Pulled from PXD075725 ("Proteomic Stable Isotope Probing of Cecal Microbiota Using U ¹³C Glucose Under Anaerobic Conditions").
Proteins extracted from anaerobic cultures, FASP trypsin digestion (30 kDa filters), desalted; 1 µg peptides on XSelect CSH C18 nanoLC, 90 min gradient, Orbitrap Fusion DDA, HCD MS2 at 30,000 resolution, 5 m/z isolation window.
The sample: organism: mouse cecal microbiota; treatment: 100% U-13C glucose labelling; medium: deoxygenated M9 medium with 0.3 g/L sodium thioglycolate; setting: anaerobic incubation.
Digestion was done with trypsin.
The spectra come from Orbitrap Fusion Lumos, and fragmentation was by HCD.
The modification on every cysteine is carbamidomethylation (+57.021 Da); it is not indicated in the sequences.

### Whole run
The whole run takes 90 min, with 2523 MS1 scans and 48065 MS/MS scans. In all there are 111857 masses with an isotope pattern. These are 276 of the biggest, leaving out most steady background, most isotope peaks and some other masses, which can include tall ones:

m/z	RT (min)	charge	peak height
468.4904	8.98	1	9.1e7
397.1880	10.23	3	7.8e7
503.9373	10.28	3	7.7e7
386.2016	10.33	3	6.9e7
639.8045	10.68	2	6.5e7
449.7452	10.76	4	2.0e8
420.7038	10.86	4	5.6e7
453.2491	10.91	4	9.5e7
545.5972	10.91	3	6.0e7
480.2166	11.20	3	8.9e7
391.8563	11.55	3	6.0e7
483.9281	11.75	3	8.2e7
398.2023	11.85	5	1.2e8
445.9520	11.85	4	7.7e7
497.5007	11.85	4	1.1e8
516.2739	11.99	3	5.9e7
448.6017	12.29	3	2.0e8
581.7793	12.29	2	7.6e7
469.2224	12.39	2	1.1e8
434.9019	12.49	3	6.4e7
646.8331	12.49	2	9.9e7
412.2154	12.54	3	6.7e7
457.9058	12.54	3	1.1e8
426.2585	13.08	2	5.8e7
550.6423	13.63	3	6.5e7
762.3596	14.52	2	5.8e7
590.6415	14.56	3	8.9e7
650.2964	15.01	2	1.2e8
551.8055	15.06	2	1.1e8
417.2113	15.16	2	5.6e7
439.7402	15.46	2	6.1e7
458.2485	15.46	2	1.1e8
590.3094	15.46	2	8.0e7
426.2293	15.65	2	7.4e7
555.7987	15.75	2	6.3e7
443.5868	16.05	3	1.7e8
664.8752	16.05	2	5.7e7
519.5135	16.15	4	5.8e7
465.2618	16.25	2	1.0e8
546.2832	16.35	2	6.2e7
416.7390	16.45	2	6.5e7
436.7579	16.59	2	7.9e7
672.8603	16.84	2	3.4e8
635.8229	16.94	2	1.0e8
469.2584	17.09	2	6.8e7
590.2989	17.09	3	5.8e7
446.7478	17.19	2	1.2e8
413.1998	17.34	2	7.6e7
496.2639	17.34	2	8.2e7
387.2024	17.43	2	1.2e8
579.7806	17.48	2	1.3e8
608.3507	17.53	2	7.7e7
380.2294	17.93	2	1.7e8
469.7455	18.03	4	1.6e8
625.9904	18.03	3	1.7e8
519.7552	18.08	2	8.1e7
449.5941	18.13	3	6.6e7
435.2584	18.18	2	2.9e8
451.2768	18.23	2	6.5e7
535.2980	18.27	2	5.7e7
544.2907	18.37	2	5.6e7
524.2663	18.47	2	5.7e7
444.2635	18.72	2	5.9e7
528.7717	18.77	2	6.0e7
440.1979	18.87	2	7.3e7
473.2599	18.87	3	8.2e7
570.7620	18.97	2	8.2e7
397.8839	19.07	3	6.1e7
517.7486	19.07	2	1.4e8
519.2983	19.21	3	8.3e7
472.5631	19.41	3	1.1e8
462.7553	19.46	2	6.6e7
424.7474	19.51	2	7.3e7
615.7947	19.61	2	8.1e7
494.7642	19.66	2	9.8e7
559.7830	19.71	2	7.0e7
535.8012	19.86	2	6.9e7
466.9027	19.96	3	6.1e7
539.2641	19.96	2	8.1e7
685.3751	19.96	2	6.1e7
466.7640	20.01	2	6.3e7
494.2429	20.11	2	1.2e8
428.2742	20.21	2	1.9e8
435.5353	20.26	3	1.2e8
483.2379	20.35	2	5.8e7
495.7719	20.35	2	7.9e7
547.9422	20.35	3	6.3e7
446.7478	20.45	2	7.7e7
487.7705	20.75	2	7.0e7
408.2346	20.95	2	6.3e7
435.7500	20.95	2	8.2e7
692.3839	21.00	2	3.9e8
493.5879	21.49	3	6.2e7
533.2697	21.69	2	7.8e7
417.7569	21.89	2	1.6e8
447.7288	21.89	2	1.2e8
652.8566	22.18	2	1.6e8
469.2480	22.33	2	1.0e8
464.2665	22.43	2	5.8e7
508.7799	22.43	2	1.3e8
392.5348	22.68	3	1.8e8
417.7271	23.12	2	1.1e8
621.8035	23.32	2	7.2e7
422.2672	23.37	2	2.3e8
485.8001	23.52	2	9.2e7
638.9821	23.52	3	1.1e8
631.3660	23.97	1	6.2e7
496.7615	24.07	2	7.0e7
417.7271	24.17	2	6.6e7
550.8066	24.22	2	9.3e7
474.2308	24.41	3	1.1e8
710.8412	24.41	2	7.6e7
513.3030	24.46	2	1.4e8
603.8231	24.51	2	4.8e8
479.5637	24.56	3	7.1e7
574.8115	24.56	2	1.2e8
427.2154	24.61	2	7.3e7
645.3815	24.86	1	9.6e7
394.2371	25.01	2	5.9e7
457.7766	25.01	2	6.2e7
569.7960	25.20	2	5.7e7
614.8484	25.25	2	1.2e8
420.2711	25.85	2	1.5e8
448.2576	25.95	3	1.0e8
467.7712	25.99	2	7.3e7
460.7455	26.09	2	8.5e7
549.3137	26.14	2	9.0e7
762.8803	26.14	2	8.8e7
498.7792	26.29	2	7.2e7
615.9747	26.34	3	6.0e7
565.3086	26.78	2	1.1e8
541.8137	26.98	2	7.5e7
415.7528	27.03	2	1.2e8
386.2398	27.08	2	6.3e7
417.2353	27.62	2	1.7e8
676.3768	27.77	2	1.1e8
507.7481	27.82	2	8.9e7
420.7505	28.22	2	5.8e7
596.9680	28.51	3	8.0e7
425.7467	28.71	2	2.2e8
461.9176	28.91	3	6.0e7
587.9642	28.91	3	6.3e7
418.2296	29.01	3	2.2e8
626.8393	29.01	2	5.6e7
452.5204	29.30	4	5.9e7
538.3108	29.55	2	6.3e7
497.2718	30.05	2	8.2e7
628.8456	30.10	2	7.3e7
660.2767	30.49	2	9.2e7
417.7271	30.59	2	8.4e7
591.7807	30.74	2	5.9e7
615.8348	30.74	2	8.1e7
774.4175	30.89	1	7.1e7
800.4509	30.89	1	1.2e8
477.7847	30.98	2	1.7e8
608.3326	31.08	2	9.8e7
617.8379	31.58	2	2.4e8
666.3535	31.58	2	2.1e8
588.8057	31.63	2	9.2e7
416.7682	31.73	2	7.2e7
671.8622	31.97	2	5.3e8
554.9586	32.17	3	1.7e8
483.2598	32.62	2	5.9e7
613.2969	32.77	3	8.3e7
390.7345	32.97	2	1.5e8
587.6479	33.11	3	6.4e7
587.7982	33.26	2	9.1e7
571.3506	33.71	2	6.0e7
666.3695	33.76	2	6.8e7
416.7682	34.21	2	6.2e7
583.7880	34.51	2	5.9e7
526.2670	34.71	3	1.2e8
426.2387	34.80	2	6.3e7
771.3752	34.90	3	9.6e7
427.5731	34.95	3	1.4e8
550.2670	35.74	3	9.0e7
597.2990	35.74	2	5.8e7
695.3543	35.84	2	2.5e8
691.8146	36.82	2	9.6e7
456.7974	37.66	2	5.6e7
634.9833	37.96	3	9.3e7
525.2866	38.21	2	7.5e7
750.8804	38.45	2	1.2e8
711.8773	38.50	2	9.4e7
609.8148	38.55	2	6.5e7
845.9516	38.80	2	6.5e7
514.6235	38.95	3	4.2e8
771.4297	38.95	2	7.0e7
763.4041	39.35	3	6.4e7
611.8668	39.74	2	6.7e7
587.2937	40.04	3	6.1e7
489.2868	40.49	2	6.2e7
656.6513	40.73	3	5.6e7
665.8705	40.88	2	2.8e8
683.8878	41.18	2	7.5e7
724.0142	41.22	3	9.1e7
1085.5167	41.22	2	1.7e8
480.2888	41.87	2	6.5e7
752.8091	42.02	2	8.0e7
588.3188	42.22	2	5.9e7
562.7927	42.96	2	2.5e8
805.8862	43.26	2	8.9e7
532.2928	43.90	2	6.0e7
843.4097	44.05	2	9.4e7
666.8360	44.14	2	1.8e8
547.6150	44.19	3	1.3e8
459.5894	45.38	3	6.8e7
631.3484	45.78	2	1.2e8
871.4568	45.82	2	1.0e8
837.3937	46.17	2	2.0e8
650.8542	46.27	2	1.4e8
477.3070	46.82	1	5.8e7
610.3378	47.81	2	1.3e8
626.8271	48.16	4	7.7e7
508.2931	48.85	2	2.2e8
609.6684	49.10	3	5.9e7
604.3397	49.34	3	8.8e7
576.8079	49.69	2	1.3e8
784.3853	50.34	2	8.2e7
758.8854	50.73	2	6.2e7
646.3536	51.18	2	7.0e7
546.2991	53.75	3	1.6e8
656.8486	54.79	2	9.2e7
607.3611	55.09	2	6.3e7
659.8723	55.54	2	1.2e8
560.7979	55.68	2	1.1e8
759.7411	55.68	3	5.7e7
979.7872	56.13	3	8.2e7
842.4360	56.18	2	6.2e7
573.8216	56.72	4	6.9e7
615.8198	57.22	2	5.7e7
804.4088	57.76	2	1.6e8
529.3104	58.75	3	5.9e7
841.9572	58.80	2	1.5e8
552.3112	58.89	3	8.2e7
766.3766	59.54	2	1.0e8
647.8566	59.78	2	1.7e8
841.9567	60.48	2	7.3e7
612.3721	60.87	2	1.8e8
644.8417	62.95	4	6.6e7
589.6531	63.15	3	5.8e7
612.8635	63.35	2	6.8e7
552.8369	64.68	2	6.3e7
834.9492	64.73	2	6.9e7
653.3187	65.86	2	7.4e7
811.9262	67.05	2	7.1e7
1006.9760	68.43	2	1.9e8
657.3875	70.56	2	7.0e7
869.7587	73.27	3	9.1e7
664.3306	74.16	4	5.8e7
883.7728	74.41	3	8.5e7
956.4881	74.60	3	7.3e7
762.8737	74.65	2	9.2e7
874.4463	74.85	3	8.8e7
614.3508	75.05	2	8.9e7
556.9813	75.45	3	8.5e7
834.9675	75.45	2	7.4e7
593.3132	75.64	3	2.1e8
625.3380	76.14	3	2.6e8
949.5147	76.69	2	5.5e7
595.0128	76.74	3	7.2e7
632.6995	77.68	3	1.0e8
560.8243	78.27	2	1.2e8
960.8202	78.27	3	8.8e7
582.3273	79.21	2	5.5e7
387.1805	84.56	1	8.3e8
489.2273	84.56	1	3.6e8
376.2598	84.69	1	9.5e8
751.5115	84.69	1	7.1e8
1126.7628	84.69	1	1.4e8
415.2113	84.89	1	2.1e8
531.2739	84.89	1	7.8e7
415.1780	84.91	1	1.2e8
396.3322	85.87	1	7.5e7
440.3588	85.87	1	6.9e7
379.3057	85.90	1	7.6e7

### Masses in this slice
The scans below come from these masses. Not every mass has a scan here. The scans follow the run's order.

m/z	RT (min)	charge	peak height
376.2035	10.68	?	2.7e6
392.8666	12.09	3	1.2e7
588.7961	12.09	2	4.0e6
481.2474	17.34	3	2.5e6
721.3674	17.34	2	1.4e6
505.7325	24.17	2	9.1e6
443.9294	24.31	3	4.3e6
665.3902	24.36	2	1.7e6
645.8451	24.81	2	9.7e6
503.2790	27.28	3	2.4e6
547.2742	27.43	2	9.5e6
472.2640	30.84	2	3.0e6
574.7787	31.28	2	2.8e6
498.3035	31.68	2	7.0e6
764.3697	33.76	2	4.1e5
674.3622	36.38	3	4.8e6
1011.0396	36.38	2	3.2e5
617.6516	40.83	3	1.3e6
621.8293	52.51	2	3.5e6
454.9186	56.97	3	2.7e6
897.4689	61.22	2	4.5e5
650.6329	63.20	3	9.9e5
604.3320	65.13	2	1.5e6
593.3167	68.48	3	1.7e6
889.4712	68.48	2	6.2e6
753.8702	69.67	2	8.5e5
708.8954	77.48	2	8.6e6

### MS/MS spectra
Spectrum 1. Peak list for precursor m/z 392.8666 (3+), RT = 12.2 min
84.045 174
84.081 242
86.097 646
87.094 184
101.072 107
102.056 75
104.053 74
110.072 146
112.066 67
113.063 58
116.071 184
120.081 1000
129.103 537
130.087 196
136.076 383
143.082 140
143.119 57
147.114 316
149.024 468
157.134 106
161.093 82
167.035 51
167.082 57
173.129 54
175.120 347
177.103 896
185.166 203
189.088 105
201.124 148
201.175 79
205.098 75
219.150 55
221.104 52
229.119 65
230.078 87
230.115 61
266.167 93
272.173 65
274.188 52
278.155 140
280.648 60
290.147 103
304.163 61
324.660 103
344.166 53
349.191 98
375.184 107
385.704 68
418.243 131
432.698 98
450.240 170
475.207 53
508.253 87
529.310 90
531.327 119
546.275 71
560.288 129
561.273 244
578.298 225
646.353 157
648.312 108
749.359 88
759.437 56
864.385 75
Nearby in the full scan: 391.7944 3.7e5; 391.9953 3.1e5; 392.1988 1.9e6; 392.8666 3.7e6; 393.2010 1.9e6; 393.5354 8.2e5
Top candidate: STNDLDLKDR
Estimated probability: 99%
Ions assigned: 86.10 -> imm. L/I; 175.12 -> y1; 84.08 -> imm. K-NH3; 646.35 -> y5; 418.24 -> y3; 531.33 -> y4; 189.09 -> b2; 290.15 -> y2; 266.17 -> y4++; 161.09 -> a2; 759.44 -> y6

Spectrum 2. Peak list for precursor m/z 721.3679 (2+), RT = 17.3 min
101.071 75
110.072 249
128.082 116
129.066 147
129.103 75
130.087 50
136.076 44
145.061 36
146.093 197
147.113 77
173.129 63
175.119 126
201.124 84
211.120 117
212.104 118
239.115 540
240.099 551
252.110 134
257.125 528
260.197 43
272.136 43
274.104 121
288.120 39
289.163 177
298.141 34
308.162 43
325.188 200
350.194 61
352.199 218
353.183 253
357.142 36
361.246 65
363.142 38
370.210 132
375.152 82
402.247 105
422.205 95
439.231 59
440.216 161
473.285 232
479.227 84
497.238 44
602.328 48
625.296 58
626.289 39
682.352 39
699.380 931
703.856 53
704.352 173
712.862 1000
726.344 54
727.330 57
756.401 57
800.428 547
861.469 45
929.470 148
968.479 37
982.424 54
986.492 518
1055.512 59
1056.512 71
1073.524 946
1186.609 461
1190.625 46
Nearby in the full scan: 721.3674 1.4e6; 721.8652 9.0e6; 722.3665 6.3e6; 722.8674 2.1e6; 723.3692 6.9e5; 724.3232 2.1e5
Top candidate: HNESISNAEVTLK
Estimated probability: 99%
Ions assigned: 712.86 -> parent-NH3++; 110.07 -> imm. H; 252.11 -> b2; 147.11 -> y1; 129.10 -> y1-H2O; 361.25 -> y3; 982.42 -> b9; 130.09 -> y1-NH3; 1190.63 -> y11; 861.47 -> y8; 260.20 -> y2; 363.14 -> b3-H2O
Probably co-isolated: QQISGETPEAINR, charge 2, m/z 721.86; its peaks: 175.12 -> y1; 257.13 -> b2; 289.16 -> y2; 370.21 -> b3; 402.25 -> y3; 473.29 -> y4; 602.33 -> y5; 699.38 -> y6; 800.43 -> y7; 929.47 -> y8; 986.49 -> y9; 1073.52 -> y10; 1186.61 -> y11

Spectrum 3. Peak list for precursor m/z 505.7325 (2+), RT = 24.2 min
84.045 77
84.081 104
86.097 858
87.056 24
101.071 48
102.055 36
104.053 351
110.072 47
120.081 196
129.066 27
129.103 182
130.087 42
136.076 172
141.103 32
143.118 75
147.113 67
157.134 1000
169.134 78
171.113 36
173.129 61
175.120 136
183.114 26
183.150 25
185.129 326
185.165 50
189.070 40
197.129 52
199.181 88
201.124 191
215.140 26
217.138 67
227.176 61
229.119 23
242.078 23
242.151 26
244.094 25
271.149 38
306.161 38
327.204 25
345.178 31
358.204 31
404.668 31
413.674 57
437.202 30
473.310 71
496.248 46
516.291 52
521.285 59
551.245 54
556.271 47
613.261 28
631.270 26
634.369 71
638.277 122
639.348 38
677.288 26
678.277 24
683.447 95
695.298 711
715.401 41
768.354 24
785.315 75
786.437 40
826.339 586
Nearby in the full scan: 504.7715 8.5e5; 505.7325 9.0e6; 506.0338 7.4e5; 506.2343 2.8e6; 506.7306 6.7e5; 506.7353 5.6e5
Top candidate: ALMGSNMMR
Estimated probability: 99%
Ions assigned: 157.13 -> a2; 86.10 -> imm. L/I; 695.30 -> y6; 826.34 -> y7; 104.05 -> imm. M; 185.13 -> b2; 175.12 -> y1; 638.28 -> y5; 413.67 -> y7++; 551.25 -> y4; 189.07 -> internal-MG; 306.16 -> y2; 404.67 -> y7-H2O++; 437.20 -> y3; 677.29 -> y6-H2O; 678.28 -> y6-NH3; 87.06 -> imm. N

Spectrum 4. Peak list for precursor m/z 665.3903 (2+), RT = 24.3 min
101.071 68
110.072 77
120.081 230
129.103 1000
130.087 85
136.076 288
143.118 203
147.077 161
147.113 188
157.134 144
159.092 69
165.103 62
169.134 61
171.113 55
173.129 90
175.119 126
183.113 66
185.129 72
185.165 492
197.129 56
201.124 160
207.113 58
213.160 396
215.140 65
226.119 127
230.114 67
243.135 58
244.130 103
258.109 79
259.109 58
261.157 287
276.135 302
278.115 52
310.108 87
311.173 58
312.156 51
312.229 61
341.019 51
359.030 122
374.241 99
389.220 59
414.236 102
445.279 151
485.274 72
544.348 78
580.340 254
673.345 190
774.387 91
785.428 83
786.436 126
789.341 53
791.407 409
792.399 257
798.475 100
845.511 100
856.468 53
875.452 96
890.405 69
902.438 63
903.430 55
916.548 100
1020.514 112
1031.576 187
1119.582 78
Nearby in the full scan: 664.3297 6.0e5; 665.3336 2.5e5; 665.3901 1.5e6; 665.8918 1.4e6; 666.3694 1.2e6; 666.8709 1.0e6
Top candidate: GIKDASTIVAINK
Estimated probability: 99%
Ions assigned: 129.10 -> y1-H2O; 261.16 -> y2; 580.34 -> y11++; 143.12 -> a2; 147.11 -> y1; 1031.58 -> y10; 445.28 -> y4; 786.44 -> b8; 244.13 -> y2-NH3; 414.24 -> b4; 916.55 -> y9; 845.51 -> y8; 374.24 -> y3; 130.09 -> y1-NH3; 544.35 -> y5; 485.27 -> b5; 171.11 -> b2

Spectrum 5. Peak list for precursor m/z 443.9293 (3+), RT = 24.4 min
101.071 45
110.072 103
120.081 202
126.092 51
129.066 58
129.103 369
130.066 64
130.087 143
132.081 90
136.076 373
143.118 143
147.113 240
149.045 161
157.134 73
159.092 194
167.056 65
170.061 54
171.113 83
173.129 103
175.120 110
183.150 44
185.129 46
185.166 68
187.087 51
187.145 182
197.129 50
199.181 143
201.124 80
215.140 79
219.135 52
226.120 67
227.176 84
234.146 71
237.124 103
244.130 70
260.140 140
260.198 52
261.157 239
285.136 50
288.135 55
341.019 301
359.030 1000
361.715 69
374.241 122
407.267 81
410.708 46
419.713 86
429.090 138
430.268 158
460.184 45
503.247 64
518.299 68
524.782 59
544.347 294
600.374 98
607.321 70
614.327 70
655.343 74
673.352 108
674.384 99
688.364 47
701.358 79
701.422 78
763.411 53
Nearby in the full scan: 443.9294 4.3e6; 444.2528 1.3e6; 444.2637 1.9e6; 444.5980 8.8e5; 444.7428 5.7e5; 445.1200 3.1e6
The same neutral mass as scan 4, at another charge and at about the same time. The peaks in common include that scan's b2, y1, y2, y3 and y5.
Top candidate: GIKDASTIVAINK
Estimated probability: 99%
Ions assigned: 129.10 -> y1-H2O; 544.35 -> y5; 147.11 -> y1; 261.16 -> y2; 143.12 -> a2; 130.09 -> y1-NH3; 374.24 -> y3; 673.35 -> b7; 171.11 -> b2; 655.34 -> b7-H2O; 244.13 -> y2-NH3

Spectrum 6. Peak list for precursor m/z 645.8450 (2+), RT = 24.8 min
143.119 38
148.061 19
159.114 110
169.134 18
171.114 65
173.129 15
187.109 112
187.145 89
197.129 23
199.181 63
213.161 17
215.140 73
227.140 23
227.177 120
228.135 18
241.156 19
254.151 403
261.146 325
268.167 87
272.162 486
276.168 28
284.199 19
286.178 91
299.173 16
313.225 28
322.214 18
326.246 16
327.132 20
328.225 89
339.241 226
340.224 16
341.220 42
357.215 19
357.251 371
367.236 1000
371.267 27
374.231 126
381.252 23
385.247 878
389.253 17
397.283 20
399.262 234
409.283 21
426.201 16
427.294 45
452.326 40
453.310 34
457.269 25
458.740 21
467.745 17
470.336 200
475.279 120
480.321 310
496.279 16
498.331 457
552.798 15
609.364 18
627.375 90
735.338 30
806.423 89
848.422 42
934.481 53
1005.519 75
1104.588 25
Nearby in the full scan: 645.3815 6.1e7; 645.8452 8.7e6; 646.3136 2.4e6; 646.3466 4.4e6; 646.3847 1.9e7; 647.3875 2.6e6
Top candidate: SVVAQCGSLITR
Estimated probability: 90%
Ions assigned: 187.11 -> b2; 159.11 -> a2; 286.18 -> b3; 806.42 -> y7; 268.17 -> b3-H2O; 1005.52 -> y9; 934.48 -> y8; 276.17 -> y2; 1104.59 -> y10; 458.74 -> y8-H2O++; 357.22 -> b4; 389.25 -> y3; 467.75 -> y8++; 552.80 -> y10++

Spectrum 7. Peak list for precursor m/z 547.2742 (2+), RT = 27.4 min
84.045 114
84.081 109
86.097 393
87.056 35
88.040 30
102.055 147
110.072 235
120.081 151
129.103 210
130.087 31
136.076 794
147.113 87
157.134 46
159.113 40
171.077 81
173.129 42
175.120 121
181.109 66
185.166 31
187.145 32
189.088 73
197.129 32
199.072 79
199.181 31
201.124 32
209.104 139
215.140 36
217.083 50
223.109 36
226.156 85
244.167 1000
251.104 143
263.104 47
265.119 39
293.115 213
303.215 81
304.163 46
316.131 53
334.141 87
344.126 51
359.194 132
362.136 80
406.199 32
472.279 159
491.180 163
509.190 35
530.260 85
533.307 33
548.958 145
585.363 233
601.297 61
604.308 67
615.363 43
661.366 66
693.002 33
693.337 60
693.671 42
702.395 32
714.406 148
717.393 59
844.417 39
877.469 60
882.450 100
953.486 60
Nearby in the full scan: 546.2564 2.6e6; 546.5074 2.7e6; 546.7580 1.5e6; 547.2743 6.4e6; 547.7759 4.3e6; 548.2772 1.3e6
Top candidate: ESYEIIDPK
Estimated probability: 99%
Ions assigned: 244.17 -> y2; 136.08 -> imm. Y; 86.10 -> imm. L/I; 585.36 -> y5; 293.12 -> internal-YE; 129.10 -> y1-H2O; 491.18 -> b4-H2O; 472.28 -> y4; 714.41 -> y6; 102.06 -> a1; 251.10 -> internal-SY; 359.19 -> y3; 84.05 -> imm. E-H2O; 84.08 -> imm. K-NH3; 147.11 -> y1; 226.16 -> y2-H2O; 362.14 -> b3-H2O; 199.07 -> b2-H2O; 189.09 -> a2; 877.47 -> y7; 217.08 -> b2; 265.12 -> internal-YE-CO; 223.11 -> internal-SY-CO; 509.19 -> b4; 406.20 -> internal-YEI; 130.09 -> y1-NH3; 88.04 -> imm. D

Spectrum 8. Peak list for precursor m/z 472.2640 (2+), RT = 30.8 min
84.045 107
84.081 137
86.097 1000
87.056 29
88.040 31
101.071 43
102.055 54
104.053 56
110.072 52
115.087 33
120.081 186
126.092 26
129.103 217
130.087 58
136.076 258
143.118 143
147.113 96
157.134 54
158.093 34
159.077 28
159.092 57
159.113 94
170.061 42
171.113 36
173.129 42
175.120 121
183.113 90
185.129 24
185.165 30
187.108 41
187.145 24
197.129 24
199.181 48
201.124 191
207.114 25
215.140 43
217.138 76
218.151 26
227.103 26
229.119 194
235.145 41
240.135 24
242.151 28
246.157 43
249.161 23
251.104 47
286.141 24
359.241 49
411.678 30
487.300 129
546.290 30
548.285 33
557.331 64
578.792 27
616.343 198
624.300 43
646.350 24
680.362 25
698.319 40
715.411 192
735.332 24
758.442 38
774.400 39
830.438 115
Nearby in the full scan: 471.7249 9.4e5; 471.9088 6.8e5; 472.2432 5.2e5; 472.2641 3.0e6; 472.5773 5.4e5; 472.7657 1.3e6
Top candidate: LDVEQLAR
Estimated probability: 99%
Ions assigned: 86.10 -> imm. L/I; 616.34 -> y5; 229.12 -> b2; 715.41 -> y6; 201.12 -> a2; 487.30 -> y4; 175.12 -> y1; 830.44 -> y7; 84.05 -> imm. E-H2O; 157.13 -> internal-LA-CO; 102.06 -> imm. E; 359.24 -> y3; 246.16 -> y2; 101.07 -> imm. Q; 158.09 -> y1-NH3; 88.04 -> imm. D; 242.15 -> internal-QL; 680.36 -> b6-H2O; 185.13 -> internal-LA

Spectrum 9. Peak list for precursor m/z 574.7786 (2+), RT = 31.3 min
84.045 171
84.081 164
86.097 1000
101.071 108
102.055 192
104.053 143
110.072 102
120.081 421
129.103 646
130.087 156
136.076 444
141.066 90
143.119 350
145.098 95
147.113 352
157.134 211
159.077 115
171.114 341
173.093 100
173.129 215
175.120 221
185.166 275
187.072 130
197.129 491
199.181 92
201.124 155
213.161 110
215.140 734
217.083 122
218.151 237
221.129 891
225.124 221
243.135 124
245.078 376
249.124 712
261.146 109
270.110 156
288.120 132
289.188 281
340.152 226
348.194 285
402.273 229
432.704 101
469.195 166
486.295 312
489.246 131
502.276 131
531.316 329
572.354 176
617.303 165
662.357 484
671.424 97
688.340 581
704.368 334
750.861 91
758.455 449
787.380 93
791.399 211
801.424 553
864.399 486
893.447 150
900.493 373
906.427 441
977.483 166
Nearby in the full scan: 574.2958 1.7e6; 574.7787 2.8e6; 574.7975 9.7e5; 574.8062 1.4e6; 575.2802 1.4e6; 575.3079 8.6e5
Top candidate: ELDEMELAAK
Estimated probability: 99%
Ions assigned: 86.10 -> imm. L/I; 215.14 -> a2; 129.10 -> y1-H2O; 662.36 -> y6; 906.43 -> y8; 147.11 -> y1; 531.32 -> y5; 289.19 -> y3; 218.15 -> y2; 402.27 -> y4; 340.15 -> b3-H2O; 225.12 -> b2-H2O; 791.40 -> y7; 102.06 -> a1; 84.05 -> imm. E-H2O; 469.20 -> b4-H2O; 84.08 -> imm. K-NH3; 130.09 -> y1-NH3; 201.12 -> y2-NH3; 104.05 -> imm. M; 243.14 -> b2

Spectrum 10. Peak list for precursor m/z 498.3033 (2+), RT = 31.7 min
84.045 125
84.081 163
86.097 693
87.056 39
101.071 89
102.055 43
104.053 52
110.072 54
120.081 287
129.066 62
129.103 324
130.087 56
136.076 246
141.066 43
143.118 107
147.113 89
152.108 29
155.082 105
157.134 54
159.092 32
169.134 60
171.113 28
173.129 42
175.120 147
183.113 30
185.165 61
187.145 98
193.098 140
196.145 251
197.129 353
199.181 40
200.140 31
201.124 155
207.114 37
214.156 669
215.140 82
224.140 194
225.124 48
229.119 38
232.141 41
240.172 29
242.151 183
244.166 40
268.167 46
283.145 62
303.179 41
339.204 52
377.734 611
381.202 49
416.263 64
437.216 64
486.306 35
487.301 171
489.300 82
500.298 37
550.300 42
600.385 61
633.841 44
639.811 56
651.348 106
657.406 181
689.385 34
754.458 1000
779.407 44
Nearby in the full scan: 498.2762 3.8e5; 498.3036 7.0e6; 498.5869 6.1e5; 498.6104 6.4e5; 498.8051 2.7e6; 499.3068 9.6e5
Top candidate: QLPGLAIQR
Estimated probability: 99%
Ions assigned: 754.46 -> y7; 86.10 -> imm. L/I; 214.16 -> a2; 377.73 -> y7++; 224.14 -> b2-H2O; 242.15 -> b2; 657.41 -> y6; 487.30 -> y4; 175.12 -> y1; 84.05 -> imm. Q-NH3; 143.12 -> internal-GL-CO; 155.08 -> internal-PG; 101.07 -> a1; 489.30 -> parent-H2O++; 416.26 -> y3; 600.39 -> y5; 339.20 -> b3; 225.12 -> b2-NH3; 268.17 -> internal-LPG; 303.18 -> y2; 171.11 -> internal-GL

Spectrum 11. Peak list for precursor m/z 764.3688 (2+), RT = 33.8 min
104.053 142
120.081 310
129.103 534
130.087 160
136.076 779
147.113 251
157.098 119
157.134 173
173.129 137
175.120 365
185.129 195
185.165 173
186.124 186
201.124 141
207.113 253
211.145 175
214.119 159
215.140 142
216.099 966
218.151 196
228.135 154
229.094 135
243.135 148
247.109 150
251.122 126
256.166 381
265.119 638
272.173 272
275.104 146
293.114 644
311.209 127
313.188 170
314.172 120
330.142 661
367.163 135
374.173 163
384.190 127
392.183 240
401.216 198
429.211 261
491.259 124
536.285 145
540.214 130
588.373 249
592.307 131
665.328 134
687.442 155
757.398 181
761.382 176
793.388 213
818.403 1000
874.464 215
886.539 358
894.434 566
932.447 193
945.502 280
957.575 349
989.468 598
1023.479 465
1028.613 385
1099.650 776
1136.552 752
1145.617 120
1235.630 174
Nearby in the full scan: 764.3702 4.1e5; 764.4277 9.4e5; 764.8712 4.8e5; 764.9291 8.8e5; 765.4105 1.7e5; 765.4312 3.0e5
Top candidate: EYVLETQETYPR
Estimated probability: 99%
Ions assigned: 136.08 -> imm. Y; 293.11 -> b2; 265.12 -> a2; 894.43 -> y7; 1023.48 -> y8; 175.12 -> y1; 272.17 -> y2; 392.18 -> b3; 793.39 -> y6; 1235.63 -> y10; 374.17 -> b3-H2O; 275.10 -> b2-H2O; 536.29 -> y4; 665.33 -> y5
Probably co-isolated: TNNVAAAAQVGTVIAK, charge 2, m/z 764.43; its peaks: 147.11 -> y1; 216.10 -> b2; 218.15 -> y2; 330.14 -> b3; 429.21 -> b4; 588.37 -> y6; 687.44 -> y7; 886.54 -> y9; 957.58 -> y10; 1028.61 -> y11; 1099.65 -> y12

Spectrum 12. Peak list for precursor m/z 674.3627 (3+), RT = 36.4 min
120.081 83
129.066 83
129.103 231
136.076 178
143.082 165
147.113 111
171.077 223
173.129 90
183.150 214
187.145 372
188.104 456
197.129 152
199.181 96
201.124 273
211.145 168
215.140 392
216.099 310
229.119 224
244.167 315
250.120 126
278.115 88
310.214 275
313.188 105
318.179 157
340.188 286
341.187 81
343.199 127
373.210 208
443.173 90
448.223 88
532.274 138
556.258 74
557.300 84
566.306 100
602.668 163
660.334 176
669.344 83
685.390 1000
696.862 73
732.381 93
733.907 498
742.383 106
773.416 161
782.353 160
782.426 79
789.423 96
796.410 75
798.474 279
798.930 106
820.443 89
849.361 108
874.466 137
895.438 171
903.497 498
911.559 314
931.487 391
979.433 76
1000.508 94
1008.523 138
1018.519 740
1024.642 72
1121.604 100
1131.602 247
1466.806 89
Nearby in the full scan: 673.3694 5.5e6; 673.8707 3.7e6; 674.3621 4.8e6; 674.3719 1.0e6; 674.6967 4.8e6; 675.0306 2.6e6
Top candidate: NTPIEPGCQIIIPSKPEK
Estimated probability: 90%
Ions assigned: 685.39 -> y6; 903.50 -> y16++; 733.91 -> y13++; 188.10 -> a2; 911.56 -> y8; 216.10 -> b2; 340.19 -> internal-PIE; 798.47 -> y7; 129.10 -> y1-H2O; 373.21 -> y3; 602.67 -> y16+++; 343.20 -> y6++; 147.11 -> y1; 313.19 -> internal-PSK; 789.42 -> y14-H2O++; 443.17 -> internal-PGCQ; 1466.81 -> y13; 669.34 -> internal-PGCQII; 979.43 -> b9-H2O; 556.26 -> internal-PGCQI; 1024.64 -> y9

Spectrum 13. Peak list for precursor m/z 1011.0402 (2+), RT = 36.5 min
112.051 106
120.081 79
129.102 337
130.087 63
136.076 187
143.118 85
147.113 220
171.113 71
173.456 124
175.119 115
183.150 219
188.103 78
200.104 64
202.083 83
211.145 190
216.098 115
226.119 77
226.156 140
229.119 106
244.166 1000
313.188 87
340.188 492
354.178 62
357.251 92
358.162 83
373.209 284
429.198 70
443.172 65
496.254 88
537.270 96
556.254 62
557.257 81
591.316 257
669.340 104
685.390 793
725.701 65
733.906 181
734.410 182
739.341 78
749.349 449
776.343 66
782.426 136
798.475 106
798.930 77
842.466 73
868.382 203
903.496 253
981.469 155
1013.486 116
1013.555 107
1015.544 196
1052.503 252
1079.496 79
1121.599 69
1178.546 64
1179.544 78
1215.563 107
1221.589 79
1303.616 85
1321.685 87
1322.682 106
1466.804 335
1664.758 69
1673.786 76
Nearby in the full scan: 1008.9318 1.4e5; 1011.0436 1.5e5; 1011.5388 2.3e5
The same neutral mass as scan 12, in a different charge state and at about the same time. The peaks in common include that scan's b2, y1, y3, y6, y7, y13, y13++ and y16++.
Top candidate: NTPIEPGCQIIIPSKPEK
Estimated probability: 80%
Other possibilities: NTPIEPGCQIIIPSKEPK [10%]
These differ by one swap of neighbours.
Ions assigned (best match): 685.39 -> y6; 340.19 -> internal-PIE; 129.10 -> y1-H2O; 1466.80 -> y13; 373.21 -> y3; 903.50 -> y16++; 147.11 -> y1; 734.41 -> y13++ isotope; 733.91 -> y13++; 216.10 -> b2; 798.48 -> y7; 669.34 -> internal-PGCQII; 537.27 -> b5-H2O; 313.19 -> internal-PSK; 188.10 -> a2; 443.17 -> internal-PGCQ; 130.09 -> y1-NH3; 556.25 -> internal-PGCQI
Probably co-isolated: LDEAQAAGADHVGGEELIPK, charge 2, m/z 1010.50; its peaks: 229.12 -> b2; 244.17 -> y2; 357.25 -> y3; 358.16 -> b3; 429.20 -> b4; 557.26 -> b5; 842.47 -> y8; 1178.55 -> b12; 1321.69 -> y13

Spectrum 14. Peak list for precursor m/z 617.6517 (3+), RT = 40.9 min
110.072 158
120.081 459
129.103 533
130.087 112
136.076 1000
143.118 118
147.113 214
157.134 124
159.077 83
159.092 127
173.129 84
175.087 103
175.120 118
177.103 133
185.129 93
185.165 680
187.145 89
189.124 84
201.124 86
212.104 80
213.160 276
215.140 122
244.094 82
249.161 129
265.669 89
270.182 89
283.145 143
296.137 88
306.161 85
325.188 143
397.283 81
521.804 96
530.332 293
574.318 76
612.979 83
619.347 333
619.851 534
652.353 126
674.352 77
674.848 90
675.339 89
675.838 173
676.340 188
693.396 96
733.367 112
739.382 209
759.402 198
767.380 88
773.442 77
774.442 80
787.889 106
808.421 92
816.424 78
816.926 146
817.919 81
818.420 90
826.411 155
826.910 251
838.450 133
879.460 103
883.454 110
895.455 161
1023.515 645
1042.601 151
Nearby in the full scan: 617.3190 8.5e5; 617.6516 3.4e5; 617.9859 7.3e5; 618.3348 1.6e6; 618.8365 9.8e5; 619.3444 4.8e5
Top candidate: unassigned

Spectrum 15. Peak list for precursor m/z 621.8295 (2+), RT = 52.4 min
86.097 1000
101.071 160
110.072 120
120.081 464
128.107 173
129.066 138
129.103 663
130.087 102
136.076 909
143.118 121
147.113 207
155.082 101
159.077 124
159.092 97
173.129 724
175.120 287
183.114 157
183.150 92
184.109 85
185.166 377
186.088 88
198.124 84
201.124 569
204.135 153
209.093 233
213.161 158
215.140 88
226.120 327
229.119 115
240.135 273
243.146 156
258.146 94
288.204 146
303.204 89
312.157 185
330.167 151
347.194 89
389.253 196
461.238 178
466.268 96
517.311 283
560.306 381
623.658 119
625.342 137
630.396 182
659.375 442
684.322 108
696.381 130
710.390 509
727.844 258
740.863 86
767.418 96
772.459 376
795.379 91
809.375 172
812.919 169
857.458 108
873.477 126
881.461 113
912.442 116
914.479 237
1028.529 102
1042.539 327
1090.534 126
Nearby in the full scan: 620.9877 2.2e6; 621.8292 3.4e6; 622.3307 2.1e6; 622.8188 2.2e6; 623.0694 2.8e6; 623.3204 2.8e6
Top candidate: VTGAGFPFYVGK
Estimated probability: 99%
Ions assigned: 136.08 -> imm. Y; 173.13 -> a2; 129.10 -> y1-H2O; 201.12 -> b2; 710.39 -> y6; 120.08 -> imm. F; 1042.54 -> y10; 240.14 -> b3-H2O; 914.48 -> y8; 147.11 -> y1; 183.11 -> b2-H2O; 204.14 -> y2; 857.46 -> y7; 130.09 -> y1-NH3; 466.27 -> y4; 258.15 -> b3; 303.20 -> y3; 186.09 -> internal-GAG
Probably co-isolated: ISEISLQGCDQLQTLR, charge 3, m/z 620.99; its peaks: 175.12 -> y1; 288.20 -> y2; 330.17 -> b3; 389.25 -> y3; 517.31 -> y4; 630.40 -> y5; 873.48 -> y7; 1090.53 -> y9

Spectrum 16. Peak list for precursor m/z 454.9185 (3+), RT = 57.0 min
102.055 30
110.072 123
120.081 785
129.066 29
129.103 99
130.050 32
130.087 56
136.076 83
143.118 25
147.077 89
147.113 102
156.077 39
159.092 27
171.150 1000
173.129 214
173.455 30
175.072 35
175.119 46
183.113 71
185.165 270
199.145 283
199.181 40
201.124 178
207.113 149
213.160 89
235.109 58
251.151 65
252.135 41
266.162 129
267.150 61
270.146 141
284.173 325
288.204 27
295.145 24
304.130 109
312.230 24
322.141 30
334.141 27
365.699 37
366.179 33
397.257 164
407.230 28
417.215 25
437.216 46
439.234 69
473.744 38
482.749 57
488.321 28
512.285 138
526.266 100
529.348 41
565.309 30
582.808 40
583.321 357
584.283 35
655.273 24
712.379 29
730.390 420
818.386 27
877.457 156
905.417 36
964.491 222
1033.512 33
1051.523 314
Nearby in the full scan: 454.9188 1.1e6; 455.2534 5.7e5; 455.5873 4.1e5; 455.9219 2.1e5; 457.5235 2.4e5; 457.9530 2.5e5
Top candidate: VVISSFFADIHK
Estimated probability: 99%
Ions assigned: 171.15 -> a2; 120.08 -> imm. F; 730.39 -> y6; 583.32 -> y5; 284.17 -> y2; 1051.52 -> y9; 199.15 -> b2; 185.17 -> internal-VI-CO; 964.49 -> y8; 173.13 -> internal-IS-CO; 201.12 -> internal-IS; 397.26 -> y3; 877.46 -> y7; 207.11 -> internal-SF-CO; 512.29 -> y4; 266.16 -> y2-H2O; 110.07 -> imm. H; 304.13 -> internal-SSF-H2O; 147.11 -> y1; 526.27 -> y9++; 129.10 -> y1-H2O; 147.08 -> internal-SS-CO; 213.16 -> internal-VI; 183.11 -> internal-IS-H2O; 439.23 -> y7++; 251.15 -> internal-IH; 267.15 -> internal-FF-CO; 235.11 -> internal-SF; 482.75 -> y8++; 130.09 -> y1-NH3; 437.22 -> internal-ADIH; 582.81 -> y10++; 473.74 -> y8-H2O++; 365.70 -> y6++; 175.07 -> internal-SS; 1033.51 -> y9-H2O; 366.18 -> internal-DIH; 565.31 -> y5-H2O; 322.14 -> internal-SSF; 712.38 -> y6-H2O; 334.14 -> internal-FAD; 295.15 -> internal-FF; 312.23 -> b3

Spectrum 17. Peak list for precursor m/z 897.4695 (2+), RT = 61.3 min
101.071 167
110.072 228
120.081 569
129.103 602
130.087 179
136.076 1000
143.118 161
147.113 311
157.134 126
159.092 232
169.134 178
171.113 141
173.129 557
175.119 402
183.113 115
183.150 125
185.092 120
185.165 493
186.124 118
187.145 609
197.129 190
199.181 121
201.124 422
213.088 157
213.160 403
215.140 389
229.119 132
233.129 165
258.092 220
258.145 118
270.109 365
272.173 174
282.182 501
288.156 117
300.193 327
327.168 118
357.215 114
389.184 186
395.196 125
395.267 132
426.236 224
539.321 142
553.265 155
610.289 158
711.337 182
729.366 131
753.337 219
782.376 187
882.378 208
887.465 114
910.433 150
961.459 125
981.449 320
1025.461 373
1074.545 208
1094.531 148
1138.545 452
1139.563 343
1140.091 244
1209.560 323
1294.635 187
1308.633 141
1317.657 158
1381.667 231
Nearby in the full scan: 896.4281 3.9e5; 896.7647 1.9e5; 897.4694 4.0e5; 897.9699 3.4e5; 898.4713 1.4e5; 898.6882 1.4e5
Top candidate: IVSISGVIDQATGSAM(+15.99)TK
Estimated probability: 99%
Ions assigned: 129.10 -> y1-H2O; 282.18 -> b3-H2O; 185.17 -> a2; 1138.55 -> y11; 213.16 -> b2; 1025.46 -> y10; 300.19 -> b3; 147.11 -> y1; 1381.67 -> y14; 1074.55 -> y11-CH4SO; 782.38 -> y8; 1294.64 -> y13; 711.34 -> y7; 130.09 -> y1-NH3; 101.07 -> imm. Q; 610.29 -> y6; 553.27 -> y5; 910.43 -> y9; 539.32 -> b6-H2O; 395.27 -> b4-H2O; 961.46 -> y10-CH4SO; 395.20 -> y3; 258.15 -> internal-ISG; 288.16 -> internal-SIS; 357.22 -> internal-ISGV

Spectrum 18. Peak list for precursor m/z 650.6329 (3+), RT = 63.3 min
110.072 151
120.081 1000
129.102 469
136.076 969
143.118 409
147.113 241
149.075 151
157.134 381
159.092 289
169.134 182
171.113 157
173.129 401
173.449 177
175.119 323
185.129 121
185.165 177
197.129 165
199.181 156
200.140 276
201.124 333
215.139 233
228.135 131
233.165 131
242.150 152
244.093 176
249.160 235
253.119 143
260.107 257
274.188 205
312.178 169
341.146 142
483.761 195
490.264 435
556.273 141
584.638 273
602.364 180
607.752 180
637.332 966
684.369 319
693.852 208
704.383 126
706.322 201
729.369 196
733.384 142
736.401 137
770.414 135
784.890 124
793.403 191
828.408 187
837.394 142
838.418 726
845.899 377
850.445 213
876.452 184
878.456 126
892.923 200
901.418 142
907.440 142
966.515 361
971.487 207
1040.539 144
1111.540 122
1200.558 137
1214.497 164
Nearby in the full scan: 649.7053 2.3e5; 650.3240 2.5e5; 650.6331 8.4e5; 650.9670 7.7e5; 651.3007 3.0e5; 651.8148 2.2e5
Top candidate: MQNLTHDMENVFSEVR
Estimated probability: 90%
Ions assigned: 120.08 -> imm. F; 637.33 -> y5; 490.26 -> y4; 845.90 -> y14++; 175.12 -> y1; 260.11 -> b2; 850.45 -> y7; 274.19 -> y2; 607.75 -> b10++; 1214.50 -> b10; 110.07 -> imm. H; 837.39 -> y14-NH3++; 901.42 -> y15-NH3++; 736.40 -> y6

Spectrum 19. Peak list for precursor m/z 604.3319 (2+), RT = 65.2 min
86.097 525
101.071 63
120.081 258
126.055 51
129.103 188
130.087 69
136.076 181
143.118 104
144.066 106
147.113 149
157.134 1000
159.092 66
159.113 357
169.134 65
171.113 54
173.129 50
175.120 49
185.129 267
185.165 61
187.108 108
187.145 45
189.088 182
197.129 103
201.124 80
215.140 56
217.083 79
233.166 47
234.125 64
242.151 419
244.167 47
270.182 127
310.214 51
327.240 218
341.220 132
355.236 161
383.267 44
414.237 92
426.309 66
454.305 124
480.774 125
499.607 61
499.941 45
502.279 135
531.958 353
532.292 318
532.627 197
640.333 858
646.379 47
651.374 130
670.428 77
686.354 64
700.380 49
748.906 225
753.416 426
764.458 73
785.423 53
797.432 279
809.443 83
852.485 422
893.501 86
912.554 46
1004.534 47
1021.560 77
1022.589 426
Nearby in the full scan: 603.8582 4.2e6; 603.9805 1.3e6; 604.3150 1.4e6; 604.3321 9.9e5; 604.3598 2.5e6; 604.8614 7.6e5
Top candidate: SVQEIYDLLK
Estimated probability: 99%
Ions assigned: 86.10 -> imm. L/I; 159.11 -> a2; 129.10 -> y1-H2O; 136.08 -> imm. Y; 147.11 -> y1; 502.28 -> y8-H2O++; 651.37 -> y5; 187.11 -> b2; 893.50 -> y7; 1021.56 -> y8; 764.46 -> y6; 130.09 -> y1-NH3; 101.07 -> imm. Q; 1004.53 -> y8-NH3

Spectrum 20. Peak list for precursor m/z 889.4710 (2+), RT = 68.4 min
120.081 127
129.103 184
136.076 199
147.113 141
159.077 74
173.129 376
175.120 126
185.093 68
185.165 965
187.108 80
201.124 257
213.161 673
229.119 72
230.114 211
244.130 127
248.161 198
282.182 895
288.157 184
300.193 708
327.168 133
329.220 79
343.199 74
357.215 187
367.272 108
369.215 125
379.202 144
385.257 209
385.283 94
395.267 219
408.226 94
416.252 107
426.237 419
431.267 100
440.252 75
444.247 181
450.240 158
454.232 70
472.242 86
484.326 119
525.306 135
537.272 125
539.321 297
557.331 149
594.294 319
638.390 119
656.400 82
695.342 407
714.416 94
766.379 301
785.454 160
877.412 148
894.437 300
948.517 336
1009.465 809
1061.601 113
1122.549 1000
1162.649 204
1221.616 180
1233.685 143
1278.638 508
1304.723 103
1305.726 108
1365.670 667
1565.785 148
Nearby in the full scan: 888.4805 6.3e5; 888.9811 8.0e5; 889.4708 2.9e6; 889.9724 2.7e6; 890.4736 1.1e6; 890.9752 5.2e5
Compared with scan 17, this peptide measures about 16.00 Da lighter. The peaks in common include scan 17's b2, b3 and y1. Moved by the same mass: scan 17's y3 to 379.20, y5 to 537.27, y6 to 594.29, y7 to 695.34, y8 to 766.38.
Top candidate: IVSISGVIDQATGSAMTK
Estimated probability: 99%
Ions assigned: 1122.55 -> y11; 185.17 -> a2; 282.18 -> b3-H2O; 1009.47 -> y10; 300.19 -> b3; 213.16 -> b2; 1365.67 -> y14; 1278.64 -> y13; 695.34 -> y7; 173.13 -> internal-SI-CO; 594.29 -> y6; 766.38 -> y8; 894.44 -> y9; 539.32 -> b6-H2O; 201.12 -> internal-SI; 395.27 -> b4-H2O; 248.16 -> y2; 357.22 -> internal-ISGV; 288.16 -> internal-SIS; 129.10 -> y1-H2O; 1221.62 -> y12; 450.24 -> y4; 557.33 -> b6; 1565.79 -> y16; 877.41 -> y9-NH3; 379.20 -> y3; 147.11 -> y1; 244.13 -> internal-SGV; 537.27 -> y5; 638.39 -> b7-H2O; 656.40 -> b7; 187.11 -> internal-VS; 229.12 -> internal-ID
Probably co-isolated: SAALEAATLYATEVPLR, charge 2, m/z 888.48; its peaks: 159.08 -> b2; 175.12 -> y1; 230.11 -> b3; 343.20 -> b4; 385.26 -> y3; 472.24 -> b5; 484.33 -> y4; 714.42 -> y6; 785.45 -> y7; 948.52 -> y8; 1061.60 -> y9; 1162.65 -> y10; 1233.69 -> y11; 1304.72 -> y12

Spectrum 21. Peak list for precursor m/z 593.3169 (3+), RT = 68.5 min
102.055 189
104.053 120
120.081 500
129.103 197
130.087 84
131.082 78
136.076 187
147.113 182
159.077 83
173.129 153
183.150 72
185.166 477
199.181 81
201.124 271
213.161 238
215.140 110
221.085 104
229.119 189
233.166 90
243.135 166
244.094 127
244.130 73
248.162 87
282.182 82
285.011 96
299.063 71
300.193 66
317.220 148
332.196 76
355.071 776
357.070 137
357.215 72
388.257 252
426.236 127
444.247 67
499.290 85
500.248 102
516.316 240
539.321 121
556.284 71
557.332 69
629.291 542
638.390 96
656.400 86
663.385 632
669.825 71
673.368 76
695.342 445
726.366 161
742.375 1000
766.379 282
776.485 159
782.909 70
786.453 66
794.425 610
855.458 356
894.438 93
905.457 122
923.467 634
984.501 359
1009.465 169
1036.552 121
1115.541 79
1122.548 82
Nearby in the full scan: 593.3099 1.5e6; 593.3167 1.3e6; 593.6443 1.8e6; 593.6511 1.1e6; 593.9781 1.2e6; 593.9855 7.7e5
Same neutral mass as scan 20, at another charge and at about the same time. The peaks in common include that scan's b7, y1, y2, y7, y8, y9, y10 and y11.
Top candidate: IVSISGVIDQATGSAMTK
Estimated probability: 99%
Ions assigned: 185.17 -> a2; 695.34 -> y7; 766.38 -> y8; 213.16 -> b2; 129.10 -> y1-H2O; 147.11 -> y1; 1009.47 -> y10; 539.32 -> b6-H2O; 104.05 -> imm. M; 638.39 -> b7-H2O; 894.44 -> y9; 248.16 -> y2; 656.40 -> b7; 130.09 -> y1-NH3; 282.18 -> b3-H2O; 1122.55 -> y11; 244.13 -> internal-SGV; 357.22 -> internal-ISGV; 557.33 -> b6; 300.19 -> b3

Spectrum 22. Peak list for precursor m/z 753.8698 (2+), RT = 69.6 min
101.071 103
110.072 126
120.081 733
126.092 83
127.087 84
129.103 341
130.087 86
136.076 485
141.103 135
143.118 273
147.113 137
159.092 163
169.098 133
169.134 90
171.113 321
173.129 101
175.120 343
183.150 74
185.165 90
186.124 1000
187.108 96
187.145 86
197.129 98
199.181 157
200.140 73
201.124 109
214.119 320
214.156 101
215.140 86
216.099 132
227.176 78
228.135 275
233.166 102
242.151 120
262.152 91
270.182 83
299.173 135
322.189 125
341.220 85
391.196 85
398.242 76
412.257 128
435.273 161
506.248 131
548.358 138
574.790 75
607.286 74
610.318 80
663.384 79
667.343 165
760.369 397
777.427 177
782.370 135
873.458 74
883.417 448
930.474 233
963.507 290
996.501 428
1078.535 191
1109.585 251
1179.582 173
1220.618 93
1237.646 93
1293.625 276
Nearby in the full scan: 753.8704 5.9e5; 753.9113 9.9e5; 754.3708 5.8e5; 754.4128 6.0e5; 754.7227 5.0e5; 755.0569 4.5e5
Top candidate: NVNTDWNDILFR
Estimated probability: 99%
Ions assigned: 186.12 -> a2; 120.08 -> imm. F; 175.12 -> y1; 214.12 -> b2; 963.51 -> y7; 1293.63 -> y10; 1078.54 -> y8; 777.43 -> y6; 1179.58 -> y9; 159.09 -> imm. W; 435.27 -> y3; 548.36 -> y4; 322.19 -> y2; 663.38 -> y5

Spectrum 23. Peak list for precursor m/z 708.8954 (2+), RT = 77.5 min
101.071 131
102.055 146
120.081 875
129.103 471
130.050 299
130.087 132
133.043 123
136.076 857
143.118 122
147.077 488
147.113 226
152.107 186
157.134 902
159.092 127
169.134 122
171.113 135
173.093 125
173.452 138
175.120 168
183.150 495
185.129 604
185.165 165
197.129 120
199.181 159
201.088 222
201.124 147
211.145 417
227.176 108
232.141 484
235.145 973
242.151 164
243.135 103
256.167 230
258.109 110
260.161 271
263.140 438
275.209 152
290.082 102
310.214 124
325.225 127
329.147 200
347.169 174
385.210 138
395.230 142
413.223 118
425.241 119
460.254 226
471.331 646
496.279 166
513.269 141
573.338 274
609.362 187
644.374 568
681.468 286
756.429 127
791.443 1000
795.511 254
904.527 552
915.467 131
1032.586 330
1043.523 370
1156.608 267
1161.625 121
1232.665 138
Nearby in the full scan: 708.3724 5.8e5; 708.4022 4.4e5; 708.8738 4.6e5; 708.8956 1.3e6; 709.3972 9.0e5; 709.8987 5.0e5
Top candidate: LAAEQLFALLDGR
Estimated probability: 99%
Ions assigned: 791.44 -> y7; 157.13 -> a2; 120.08 -> imm. F; 185.13 -> b2; 644.37 -> y6; 904.53 -> y8; 232.14 -> y2; 1032.59 -> y9; 573.34 -> y5; 256.17 -> b3; 460.25 -> y4; 329.15 -> internal-AEQ; 347.17 -> y3; 175.12 -> y1; 102.06 -> imm. E; 513.27 -> b5; 385.21 -> b4; 1232.67 -> y11; 101.07 -> imm. Q; 1161.63 -> y10

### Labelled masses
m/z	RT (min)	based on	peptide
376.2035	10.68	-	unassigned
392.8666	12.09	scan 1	STNDLDLKDR
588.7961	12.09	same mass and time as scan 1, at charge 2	STNDLDLKDR
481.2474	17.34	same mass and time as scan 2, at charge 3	HNESISNAEVTLK
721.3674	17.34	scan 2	HNESISNAEVTLK
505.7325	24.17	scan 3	ALMGSNMMR
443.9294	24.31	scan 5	GIKDASTIVAINK
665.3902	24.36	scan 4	GIKDASTIVAINK
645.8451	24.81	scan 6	SVVAQCGSLITR
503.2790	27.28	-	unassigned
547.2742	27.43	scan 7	ESYEIIDPK
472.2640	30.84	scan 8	LDVEQLAR
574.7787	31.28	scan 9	ELDEMELAAK
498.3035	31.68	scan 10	QLPGLAIQR
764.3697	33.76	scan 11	EYVLETQETYPR
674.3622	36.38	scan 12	NTPIEPGCQIIIPSKPEK
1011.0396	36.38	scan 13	NTPIEPGCQIIIPSKPEK (uncertain)
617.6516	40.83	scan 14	unassigned
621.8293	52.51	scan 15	VTGAGFPFYVGK
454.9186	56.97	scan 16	VVISSFFADIHK
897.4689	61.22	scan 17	IVSISGVIDQATGSAM(+15.99)TK
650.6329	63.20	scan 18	MQNLTHDMENVFSEVR
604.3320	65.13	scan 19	SVQEIYDLLK
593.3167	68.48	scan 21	IVSISGVIDQATGSAMTK
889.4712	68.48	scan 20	IVSISGVIDQATGSAMTK
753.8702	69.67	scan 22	NVNTDWNDILFR
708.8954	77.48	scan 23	LAAEQLFALLDGR